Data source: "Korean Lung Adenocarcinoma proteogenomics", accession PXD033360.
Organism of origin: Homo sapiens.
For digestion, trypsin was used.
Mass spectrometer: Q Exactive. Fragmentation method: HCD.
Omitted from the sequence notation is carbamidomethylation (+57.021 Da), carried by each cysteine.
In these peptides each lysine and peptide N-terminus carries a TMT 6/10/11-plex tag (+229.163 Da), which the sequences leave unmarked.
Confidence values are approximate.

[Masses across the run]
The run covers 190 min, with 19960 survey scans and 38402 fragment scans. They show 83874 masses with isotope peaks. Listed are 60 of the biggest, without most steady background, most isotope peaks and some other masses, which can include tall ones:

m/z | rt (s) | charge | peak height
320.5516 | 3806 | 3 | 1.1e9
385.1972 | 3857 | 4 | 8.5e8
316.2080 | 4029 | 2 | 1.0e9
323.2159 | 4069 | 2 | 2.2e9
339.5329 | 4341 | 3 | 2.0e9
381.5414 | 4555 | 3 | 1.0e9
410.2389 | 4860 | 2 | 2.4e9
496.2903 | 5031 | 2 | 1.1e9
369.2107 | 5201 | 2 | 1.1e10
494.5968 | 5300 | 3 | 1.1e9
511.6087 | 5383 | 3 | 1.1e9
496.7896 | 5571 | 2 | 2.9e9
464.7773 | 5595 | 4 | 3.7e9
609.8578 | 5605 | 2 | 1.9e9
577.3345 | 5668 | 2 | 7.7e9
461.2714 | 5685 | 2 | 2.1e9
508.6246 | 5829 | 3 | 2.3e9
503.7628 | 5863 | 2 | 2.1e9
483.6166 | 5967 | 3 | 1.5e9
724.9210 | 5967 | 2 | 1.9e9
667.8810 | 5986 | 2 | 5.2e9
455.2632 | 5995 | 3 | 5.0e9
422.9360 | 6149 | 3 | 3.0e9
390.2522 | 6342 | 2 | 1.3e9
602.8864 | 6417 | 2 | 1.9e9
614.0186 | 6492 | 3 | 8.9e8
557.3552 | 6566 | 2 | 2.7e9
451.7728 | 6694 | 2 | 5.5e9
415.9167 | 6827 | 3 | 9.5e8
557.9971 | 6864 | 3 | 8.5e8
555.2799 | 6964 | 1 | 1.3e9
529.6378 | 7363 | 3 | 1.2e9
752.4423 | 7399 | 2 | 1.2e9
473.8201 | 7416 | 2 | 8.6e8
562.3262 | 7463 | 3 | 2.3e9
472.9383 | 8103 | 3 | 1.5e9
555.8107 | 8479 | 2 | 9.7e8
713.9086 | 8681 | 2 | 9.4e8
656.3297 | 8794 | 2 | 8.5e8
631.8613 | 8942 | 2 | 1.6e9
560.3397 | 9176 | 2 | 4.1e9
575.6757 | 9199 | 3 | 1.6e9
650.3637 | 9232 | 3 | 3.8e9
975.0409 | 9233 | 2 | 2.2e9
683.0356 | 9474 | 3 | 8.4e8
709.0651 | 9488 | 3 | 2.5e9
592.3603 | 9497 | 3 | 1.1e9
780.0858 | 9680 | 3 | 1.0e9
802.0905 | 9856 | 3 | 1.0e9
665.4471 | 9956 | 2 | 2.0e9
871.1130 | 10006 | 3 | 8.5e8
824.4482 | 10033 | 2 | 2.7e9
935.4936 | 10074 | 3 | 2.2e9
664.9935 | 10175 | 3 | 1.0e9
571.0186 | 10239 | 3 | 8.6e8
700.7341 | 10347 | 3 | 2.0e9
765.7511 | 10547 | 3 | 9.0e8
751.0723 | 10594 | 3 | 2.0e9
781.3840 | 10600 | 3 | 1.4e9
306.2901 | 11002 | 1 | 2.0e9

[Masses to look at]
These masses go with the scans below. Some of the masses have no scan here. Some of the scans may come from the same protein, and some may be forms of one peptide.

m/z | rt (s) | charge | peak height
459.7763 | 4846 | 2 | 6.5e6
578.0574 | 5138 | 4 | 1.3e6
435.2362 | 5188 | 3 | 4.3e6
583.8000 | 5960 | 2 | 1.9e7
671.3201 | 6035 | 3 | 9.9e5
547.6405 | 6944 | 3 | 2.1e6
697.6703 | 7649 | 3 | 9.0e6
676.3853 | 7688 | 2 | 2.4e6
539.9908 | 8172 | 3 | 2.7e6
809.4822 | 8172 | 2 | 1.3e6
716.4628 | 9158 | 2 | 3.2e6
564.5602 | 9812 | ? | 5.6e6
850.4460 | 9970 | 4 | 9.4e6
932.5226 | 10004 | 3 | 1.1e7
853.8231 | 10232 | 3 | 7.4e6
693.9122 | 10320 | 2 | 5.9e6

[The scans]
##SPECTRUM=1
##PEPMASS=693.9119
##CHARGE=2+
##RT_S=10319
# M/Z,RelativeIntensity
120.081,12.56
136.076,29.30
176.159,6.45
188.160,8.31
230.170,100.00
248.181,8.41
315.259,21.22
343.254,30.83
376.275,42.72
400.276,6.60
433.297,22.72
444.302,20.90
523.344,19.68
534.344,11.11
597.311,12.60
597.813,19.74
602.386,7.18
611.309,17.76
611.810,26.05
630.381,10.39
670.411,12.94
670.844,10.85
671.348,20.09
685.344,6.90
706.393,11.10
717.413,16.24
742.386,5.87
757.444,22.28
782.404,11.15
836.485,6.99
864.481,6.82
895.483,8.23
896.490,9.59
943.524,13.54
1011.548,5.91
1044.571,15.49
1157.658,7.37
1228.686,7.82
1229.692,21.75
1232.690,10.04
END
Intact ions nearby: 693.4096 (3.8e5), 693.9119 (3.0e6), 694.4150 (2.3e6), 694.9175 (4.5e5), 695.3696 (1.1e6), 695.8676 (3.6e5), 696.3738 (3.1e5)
Sequences that fit:
* LTWSFFK [confident]
Marked peaks: 120.081: immonium F, 230.170: tag ion, 315.259: a1, 343.254: b1, 376.275: y1, 444.302: b2, 523.344: y2, 602.386: a3, 630.381: b3, 670.411: y3, 717.413: b4, 757.444: y4, 836.485: a5, 864.481: b5, 943.524: y5, 1011.548: b6, 1044.571: y6

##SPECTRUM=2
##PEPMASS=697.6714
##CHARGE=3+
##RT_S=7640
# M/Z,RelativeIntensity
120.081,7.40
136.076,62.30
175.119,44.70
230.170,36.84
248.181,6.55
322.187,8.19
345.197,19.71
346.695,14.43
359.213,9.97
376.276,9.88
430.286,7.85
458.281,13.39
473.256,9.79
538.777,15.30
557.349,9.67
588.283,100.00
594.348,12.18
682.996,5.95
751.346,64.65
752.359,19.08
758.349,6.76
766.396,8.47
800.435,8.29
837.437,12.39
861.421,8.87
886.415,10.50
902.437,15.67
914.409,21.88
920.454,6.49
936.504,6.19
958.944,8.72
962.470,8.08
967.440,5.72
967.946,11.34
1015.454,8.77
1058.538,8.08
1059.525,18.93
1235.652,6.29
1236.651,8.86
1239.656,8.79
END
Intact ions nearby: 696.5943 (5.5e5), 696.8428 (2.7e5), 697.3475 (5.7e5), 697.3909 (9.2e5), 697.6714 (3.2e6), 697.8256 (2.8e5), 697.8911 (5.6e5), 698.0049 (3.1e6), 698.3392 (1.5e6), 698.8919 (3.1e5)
Sequences that fit:
* ENDYYTPTGEFRVDR [confident]
Marked peaks: 120.081: immonium F, 136.076: immonium Y, 175.119: y1, 230.170: tag ion, 346.695: y5++, 359.213: b1, 473.256: b2, 538.777: y9++, 588.283: b3, 751.346: b4, 752.359: y12++, 861.421: y7-NH3, 886.415: a5, 914.409: b5, 958.944: b14++, 962.470: y8-NH3, 1015.454: b6, 1058.538: y9-H2O, 1059.525: y9-NH3

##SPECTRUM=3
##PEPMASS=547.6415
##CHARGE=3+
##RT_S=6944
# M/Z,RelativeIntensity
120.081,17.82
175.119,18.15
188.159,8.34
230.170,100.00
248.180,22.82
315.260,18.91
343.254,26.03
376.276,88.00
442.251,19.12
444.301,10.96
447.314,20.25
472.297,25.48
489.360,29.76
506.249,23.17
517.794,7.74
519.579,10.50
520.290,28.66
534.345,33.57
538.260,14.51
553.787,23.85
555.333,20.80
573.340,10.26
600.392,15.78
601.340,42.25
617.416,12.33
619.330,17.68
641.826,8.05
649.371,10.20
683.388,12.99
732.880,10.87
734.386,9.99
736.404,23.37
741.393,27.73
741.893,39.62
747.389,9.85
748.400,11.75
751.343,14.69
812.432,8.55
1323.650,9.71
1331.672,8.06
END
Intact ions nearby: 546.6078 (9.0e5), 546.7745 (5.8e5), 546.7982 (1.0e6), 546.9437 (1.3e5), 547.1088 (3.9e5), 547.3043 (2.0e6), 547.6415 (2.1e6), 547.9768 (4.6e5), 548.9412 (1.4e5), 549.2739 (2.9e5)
Sequences that fit:
* LEEFRSDSAK via the M+1 peak [confident]
Marked peaks: 120.081: immonium F, 230.170: tag ion, 315.260: a1, 343.254: b1, 376.276: y1, 444.301: a2, 447.314: y2, 472.297: b2, 520.290: y7++, 534.345: y3, 553.787: b7++, 573.340: a3, 601.340: b3, 649.371: y4, 736.404: y5, 748.400: b4

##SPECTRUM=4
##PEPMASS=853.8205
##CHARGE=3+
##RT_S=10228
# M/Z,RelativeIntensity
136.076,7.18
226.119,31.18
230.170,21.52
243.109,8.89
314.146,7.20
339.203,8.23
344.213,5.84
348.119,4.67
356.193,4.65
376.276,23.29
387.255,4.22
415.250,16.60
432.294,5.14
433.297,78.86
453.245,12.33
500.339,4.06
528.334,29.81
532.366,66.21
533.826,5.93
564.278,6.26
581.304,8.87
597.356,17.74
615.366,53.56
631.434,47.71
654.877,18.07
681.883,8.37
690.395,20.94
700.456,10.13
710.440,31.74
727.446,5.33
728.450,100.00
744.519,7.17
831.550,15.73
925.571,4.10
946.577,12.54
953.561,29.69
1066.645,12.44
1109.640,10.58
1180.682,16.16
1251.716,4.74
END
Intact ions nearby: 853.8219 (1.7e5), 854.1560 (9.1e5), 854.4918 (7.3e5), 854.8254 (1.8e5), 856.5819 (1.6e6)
Sequences that fit:
* NAISLPQLNQAAYDSLVVGK [confident]
Marked peaks: 136.076: immonium Y, 226.119: int(PQ), 230.170: tag ion, 243.109: int(NQ), 314.146: int(NQA), 339.203: int(LPQ), 344.213: b1, 356.193: int(QLN), 376.276: y1, 387.255: a2, 415.250: b2, 433.297: y2, 453.245: int(PQLN), 500.339: a3, 528.334: b3, 532.366: y3, 581.304: int(PQLNQ), 597.356: b4-H2O, 615.366: b4, 631.434: y4, 681.883: y11-NH3++, 690.395: y11++, 700.456: a5, 710.440: b5-H2O, 728.450: b5, 744.519: y5, 831.550: y6, 925.571: a7, 946.577: y7, 953.561: b7, 1066.645: b8, 1109.640: y8, 1180.682: b9, 1251.716: y10

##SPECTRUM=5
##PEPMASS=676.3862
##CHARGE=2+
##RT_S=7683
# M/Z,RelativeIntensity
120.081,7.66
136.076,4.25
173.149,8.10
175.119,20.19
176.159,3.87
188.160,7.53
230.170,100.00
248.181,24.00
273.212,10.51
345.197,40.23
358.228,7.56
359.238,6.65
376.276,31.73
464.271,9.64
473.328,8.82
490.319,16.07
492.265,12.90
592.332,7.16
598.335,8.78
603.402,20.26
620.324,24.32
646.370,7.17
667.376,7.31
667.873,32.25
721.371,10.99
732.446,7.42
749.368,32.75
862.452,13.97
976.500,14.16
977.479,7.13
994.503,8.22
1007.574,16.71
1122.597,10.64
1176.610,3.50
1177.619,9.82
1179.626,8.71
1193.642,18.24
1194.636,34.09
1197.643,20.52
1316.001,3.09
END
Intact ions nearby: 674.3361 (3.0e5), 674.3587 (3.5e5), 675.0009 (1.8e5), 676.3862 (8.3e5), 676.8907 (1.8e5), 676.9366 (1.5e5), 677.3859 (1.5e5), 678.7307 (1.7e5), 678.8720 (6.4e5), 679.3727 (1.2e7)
Sequences that fit:
* DFQELNK [confident]
Marked peaks: 120.081: immonium F, 230.170: tag ion, 345.197: b1, 376.276: y1, 464.271: a2, 490.319: y2, 492.265: b2, 592.332: a3, 603.402: y3, 620.324: b3, 667.376: precursor-H2O++, 667.873: precursor-NH3++, 721.371: a4, 732.446: y4, 749.368: b4, 862.452: b5, 976.500: b6, 1007.574: y6

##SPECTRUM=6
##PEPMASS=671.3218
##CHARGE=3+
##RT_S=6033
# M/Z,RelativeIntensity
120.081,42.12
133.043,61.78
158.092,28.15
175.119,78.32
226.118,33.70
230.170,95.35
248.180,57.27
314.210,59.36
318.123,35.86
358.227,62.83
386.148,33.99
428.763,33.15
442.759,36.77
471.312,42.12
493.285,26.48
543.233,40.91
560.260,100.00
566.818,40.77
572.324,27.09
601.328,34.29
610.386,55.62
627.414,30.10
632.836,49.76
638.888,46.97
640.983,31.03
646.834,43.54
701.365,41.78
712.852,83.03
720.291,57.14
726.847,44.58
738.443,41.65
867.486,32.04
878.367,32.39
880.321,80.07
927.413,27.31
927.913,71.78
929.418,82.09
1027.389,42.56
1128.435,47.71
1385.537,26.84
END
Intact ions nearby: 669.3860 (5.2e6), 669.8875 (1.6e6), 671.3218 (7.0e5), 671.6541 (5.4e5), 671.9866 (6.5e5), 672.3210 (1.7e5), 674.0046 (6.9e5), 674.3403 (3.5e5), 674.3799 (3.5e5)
Sequences that fit:
* QLRQETFCCPQCR [confident]
Marked peaks: 120.081: immonium F, 133.043: immonium C(cam), 158.092: y1-NH3, 175.119: y1, 226.118: int(PQ), 230.170: tag ion, 314.210: b3++, 318.123: y2-NH3, 358.227: b1, 386.148: int(CPQ), 442.759: b5++, 471.312: b2, 493.285: b6++, 543.233: y4-NH3, 560.260: y4, 566.818: b7++, 610.386: b3-NH3, 627.414: b3, 646.834: b8++, 720.291: y5, 726.847: b9++, 738.443: b4-NH3, 867.486: b5-NH3, 880.321: y6, 1027.389: y7, 1128.435: y8, 1385.537: y10

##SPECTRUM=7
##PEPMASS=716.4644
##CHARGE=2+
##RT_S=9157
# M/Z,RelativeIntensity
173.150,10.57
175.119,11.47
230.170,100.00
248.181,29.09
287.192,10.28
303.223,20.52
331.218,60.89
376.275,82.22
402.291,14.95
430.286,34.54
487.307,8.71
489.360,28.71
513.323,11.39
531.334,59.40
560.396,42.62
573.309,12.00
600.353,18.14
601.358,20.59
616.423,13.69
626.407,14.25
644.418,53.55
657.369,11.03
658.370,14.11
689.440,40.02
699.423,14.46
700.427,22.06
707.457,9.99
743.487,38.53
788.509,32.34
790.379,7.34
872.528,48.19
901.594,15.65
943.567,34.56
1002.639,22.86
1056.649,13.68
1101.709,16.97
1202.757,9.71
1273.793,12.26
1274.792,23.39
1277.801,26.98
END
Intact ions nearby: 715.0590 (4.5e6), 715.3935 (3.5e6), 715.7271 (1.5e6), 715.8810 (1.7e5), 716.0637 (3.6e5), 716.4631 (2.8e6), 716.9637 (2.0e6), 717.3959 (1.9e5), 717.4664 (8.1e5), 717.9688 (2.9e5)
Sequences that fit:
* TVTLVEAIK [confident]
Marked peaks: 230.170: tag ion, 303.223: a1, 331.218: b1, 376.275: y1, 402.291: a2, 430.286: b2, 489.360: y2, 513.323: b3-H2O, 531.334: b3, 560.396: y3, 616.423: a4, 626.407: b4-H2O, 644.418: b4, 689.440: y4, 707.457: precursor-H2O++, 743.487: b5, 788.509: y5, 872.528: b6, 901.594: y6, 943.567: b7, 1002.639: y7, 1056.649: b8, 1101.709: y8

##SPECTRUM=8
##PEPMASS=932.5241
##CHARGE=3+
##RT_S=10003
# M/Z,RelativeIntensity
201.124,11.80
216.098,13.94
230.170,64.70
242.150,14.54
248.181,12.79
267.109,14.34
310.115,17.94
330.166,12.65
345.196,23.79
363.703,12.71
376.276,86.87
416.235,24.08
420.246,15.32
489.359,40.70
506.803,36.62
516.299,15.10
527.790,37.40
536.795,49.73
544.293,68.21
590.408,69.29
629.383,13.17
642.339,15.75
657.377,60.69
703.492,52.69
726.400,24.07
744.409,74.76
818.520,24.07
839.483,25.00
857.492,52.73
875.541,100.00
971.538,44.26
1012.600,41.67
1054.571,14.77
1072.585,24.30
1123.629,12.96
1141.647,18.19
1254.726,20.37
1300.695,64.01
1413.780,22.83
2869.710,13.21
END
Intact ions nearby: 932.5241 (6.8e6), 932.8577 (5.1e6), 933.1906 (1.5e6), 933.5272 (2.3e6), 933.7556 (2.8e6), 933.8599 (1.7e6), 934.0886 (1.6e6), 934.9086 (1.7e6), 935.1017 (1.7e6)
Sequences that fit:
* DAQLSLNTLDLQLEHGDITLK [confident]
Marked peaks: 201.124: int(LS), 216.098: int(NT), 230.170: tag ion, 242.150: int(QL), 267.109: int(EH), 310.115: int(HGD), 330.166: int(TLD), 345.196: b1, 376.276: y1, 416.235: b2, 489.359: y2, 506.803: y7++, 516.299: a3, 544.293: b3, 590.408: y3, 629.383: a4, 657.377: b4, 703.492: y4, 726.400: b5-H2O, 744.409: b5, 818.520: y5, 839.483: b6-H2O, 857.492: b6, 875.541: y6, 971.538: b7, 1012.600: y7, 1054.571: b8-H2O, 1072.585: b8, 1123.629: y8-H2O, 1141.647: y8, 1254.726: y9, 1300.695: b10, 1413.780: b11

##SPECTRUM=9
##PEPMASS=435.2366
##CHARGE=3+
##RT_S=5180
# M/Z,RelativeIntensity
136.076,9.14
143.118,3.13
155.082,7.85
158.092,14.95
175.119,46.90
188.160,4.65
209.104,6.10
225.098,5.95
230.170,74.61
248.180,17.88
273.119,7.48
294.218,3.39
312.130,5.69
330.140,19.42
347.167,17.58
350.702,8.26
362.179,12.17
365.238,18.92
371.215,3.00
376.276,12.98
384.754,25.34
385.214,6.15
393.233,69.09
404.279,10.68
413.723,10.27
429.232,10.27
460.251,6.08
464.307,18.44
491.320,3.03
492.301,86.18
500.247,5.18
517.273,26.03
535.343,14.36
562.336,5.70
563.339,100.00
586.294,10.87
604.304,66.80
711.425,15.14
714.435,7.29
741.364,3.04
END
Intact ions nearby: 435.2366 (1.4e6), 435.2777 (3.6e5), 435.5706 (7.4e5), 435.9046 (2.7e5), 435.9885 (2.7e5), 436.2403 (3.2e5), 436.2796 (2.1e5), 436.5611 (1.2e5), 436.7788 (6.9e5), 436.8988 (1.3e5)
Sequences that fit:
* YVAHSGIGDR [confident]
Marked peaks: 136.076: immonium Y, 158.092: y1-NH3, 175.119: y1, 209.104: int(AH), 225.098: int(HS), 230.170: tag ion, 273.119: y2-NH3, 330.140: y3-NH3, 347.167: y3, 350.702: b4++, 362.179: y7-H2O++, 365.238: a1, 385.214: b5-H2O++, 393.233: b1, 413.723: b6-H2O++, 429.232: precursor-H2O+++, 460.251: y4, 464.307: a2, 492.301: b2, 500.247: y5-NH3, 517.273: y5, 535.343: a3, 563.339: b3, 586.294: y6-H2O, 604.304: y6, 741.364: y7

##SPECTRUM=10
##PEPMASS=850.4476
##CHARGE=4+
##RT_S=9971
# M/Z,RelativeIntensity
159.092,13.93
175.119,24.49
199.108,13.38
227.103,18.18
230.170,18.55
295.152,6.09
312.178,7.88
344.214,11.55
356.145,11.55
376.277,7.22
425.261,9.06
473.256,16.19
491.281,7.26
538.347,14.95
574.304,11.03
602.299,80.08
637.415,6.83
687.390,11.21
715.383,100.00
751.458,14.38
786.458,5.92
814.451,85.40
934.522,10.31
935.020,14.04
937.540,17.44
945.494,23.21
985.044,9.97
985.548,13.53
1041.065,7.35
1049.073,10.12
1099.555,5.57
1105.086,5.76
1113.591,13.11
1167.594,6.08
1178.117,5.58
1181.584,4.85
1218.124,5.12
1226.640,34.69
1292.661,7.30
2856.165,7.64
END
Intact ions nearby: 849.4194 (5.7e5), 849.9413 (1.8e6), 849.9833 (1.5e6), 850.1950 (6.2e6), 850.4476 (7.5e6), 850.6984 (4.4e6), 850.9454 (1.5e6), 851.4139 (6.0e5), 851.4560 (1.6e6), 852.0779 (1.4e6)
Sequences that fit:
* NEEIVMPEEQTGLVRENYVWNVLLHR via the M+2 peak [confident]
Marked peaks: 159.092: immonium W, 175.119: y1, 199.108: int(PE-CO), 227.103: int(PE), 230.170: tag ion, 295.152: y2-NH3, 312.178: y2, 344.214: b1, 356.145: int(PEE), 425.261: y3, 473.256: b2, 538.347: y4, 574.304: a3, 602.299: b3, 637.415: y5, 687.390: a4, 715.383: b4, 751.458: y6, 786.458: a5, 814.451: b5, 934.522: y15++, 935.020: y15++ M+1, 937.540: y7, 945.494: b6, 985.044: y16++, 985.548: y16++ M+1, 1049.073: y17++, 1099.555: b17++, 1105.086: y18-NH3++, 1113.591: y18++, 1178.117: y19++, 1218.124: y20-NH3++, 1226.640: y20++

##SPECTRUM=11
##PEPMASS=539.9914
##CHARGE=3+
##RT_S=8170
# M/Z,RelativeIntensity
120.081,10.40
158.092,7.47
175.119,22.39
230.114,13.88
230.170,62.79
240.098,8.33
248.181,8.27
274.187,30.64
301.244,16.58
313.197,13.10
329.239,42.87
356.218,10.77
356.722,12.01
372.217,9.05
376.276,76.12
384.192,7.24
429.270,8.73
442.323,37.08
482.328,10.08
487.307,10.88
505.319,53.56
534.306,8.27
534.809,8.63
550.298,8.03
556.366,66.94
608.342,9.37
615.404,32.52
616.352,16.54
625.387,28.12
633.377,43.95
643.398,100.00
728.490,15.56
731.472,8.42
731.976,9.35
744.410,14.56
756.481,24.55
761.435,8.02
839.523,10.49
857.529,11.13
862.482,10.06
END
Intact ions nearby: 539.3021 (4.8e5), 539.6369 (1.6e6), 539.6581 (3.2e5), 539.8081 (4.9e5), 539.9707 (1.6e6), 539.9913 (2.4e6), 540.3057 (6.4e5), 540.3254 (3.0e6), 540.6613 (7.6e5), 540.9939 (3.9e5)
Sequences that fit:
* VLNSLTQQEK [confident]
Marked peaks: 230.114: int(TQ), 230.170: tag ion, 301.244: a1, 329.239: b1, 372.217: y4-H2O++, 376.276: y1, 442.323: b2, 487.307: y2-H2O, 505.319: y2, 556.366: b3, 615.404: a4, 616.352: y3-NH3, 625.387: b4-H2O, 633.377: y3, 643.398: b4, 728.490: a5, 744.410: y4-NH3, 756.481: b5, 761.435: y4, 839.523: b6-H2O, 857.529: b6, 862.482: y5

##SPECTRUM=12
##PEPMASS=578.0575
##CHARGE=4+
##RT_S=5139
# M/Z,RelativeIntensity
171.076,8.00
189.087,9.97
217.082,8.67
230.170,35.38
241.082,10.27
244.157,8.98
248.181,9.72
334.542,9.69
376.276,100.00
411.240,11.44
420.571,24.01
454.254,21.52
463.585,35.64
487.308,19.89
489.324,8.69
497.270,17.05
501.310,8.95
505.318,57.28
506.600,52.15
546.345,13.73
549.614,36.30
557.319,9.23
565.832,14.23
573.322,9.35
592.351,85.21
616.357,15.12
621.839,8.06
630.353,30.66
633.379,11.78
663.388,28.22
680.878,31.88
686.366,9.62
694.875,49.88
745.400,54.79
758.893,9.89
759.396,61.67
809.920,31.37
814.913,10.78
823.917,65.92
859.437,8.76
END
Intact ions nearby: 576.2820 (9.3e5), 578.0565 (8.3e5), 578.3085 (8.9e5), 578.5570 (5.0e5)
Sequences that fit:
* KREEEEEEEASEK [confident]
Marked peaks: 189.087: int(SE-CO), 217.082: int(SE), 230.170: tag ion, 244.157: y2-H2O++, 334.542: b4+++, 376.276: y1, 420.571: b6+++, 463.585: b7+++, 487.308: y2-H2O, 501.310: b4++, 505.318: y2, 506.600: b8+++, 549.614: b9+++, 557.319: b5-NH3++, 565.832: b5++, 592.351: y3, 621.839: b6-NH3++, 630.353: b6++, 663.388: y4, 686.366: b7-NH3++, 694.875: b7++, 759.396: b8++, 814.913: b9-H2O++, 823.917: b9++, 859.437: b10++

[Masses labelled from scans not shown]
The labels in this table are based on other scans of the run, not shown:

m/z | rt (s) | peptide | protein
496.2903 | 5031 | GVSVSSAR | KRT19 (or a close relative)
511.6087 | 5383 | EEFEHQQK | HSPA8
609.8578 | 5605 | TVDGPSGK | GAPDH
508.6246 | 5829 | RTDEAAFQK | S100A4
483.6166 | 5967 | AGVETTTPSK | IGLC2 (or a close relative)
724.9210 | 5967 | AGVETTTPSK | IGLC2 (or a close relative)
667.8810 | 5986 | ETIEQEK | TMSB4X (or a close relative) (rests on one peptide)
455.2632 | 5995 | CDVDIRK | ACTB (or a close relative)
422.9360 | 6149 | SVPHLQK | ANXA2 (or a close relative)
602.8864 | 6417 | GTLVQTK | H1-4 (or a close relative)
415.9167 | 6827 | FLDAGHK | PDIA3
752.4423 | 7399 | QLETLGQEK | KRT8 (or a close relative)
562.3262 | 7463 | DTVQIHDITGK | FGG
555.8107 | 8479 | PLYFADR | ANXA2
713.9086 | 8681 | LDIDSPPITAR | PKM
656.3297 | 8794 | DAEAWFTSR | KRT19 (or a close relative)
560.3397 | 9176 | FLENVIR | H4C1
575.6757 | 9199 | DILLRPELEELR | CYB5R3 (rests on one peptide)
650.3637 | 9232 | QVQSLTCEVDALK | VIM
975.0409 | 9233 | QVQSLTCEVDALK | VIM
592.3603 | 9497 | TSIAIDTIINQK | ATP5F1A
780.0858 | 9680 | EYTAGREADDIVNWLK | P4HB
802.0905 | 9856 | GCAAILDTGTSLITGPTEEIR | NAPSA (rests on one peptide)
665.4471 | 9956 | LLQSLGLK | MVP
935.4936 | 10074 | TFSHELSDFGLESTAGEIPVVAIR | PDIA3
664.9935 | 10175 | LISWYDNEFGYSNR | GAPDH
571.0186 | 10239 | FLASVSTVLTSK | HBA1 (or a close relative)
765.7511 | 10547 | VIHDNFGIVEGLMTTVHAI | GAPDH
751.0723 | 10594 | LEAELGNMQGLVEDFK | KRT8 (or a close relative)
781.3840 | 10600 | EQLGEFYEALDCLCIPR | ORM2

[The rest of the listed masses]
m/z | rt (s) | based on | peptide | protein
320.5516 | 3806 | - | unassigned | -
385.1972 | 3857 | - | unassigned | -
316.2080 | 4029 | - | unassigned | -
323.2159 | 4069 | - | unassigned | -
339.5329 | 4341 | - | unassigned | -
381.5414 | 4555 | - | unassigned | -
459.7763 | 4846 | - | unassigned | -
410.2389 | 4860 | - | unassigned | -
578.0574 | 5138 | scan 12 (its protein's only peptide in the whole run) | KREEEEEEEASEK | DHX16 (rests on one peptide)
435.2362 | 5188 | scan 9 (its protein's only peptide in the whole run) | YVAHSGIGDR | ITIH5 (rests on one peptide)
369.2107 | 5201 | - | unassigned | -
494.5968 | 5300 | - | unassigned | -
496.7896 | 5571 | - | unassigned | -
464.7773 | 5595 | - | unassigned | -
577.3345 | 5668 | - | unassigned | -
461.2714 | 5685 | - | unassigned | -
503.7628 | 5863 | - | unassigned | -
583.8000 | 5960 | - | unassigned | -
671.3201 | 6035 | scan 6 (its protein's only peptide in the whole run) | QLRQETFCCPQCR | TRIM38 (rests on one peptide)
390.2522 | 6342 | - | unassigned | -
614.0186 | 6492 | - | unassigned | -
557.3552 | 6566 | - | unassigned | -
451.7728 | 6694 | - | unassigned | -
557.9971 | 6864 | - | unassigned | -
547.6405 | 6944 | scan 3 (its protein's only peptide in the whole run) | LEEFRSDSAK via the M+1 peak | TOR1AIP1 (rests on one peptide)
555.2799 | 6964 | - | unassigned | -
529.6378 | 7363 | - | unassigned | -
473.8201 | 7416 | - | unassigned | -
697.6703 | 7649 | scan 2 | ENDYYTPTGEFRVDR | STT3A
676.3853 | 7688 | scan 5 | DFQELNK | GNPTAB
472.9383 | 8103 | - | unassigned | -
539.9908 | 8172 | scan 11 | VLNSLTQQEK | GBF1
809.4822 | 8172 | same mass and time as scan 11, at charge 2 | VLNSLTQQEK | GBF1
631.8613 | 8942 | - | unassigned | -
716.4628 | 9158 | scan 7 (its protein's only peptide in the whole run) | TVTLVEAIK | MOV10 (rests on one peptide)
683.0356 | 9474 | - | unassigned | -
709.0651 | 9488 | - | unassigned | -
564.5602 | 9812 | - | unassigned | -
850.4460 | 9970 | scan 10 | NEEIVMPEEQTGLVRENYVWNVLLHR via the M+2 peak | GBF1
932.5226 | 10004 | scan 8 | DAQLSLNTLDLQLEHGDITLK | GNPTAB
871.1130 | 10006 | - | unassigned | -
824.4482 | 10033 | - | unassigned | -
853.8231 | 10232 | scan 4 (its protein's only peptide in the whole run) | NAISLPQLNQAAYDSLVVGK | CDC42EP1 (rests on one peptide)
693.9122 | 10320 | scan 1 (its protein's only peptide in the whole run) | LTWSFFK | RFT1 (rests on one peptide)
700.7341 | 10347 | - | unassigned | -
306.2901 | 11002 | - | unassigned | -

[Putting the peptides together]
- Scans 5 and 8: 2 peptides of N-acetylglucosamine-1-phosphotransferase subunits alpha/beta (GNPTAB, Q3T906). These scans cover residues 276-282 and 706-726 of its 1256 residues.
- Scans 10 and 11: 2 peptides of Golgi-specific brefeldin A-resistance guanine nucleotide exchange factor 1 (GBF1, Q92538). These scans cover residues 597-606 and 882-907 of its 1860 residues.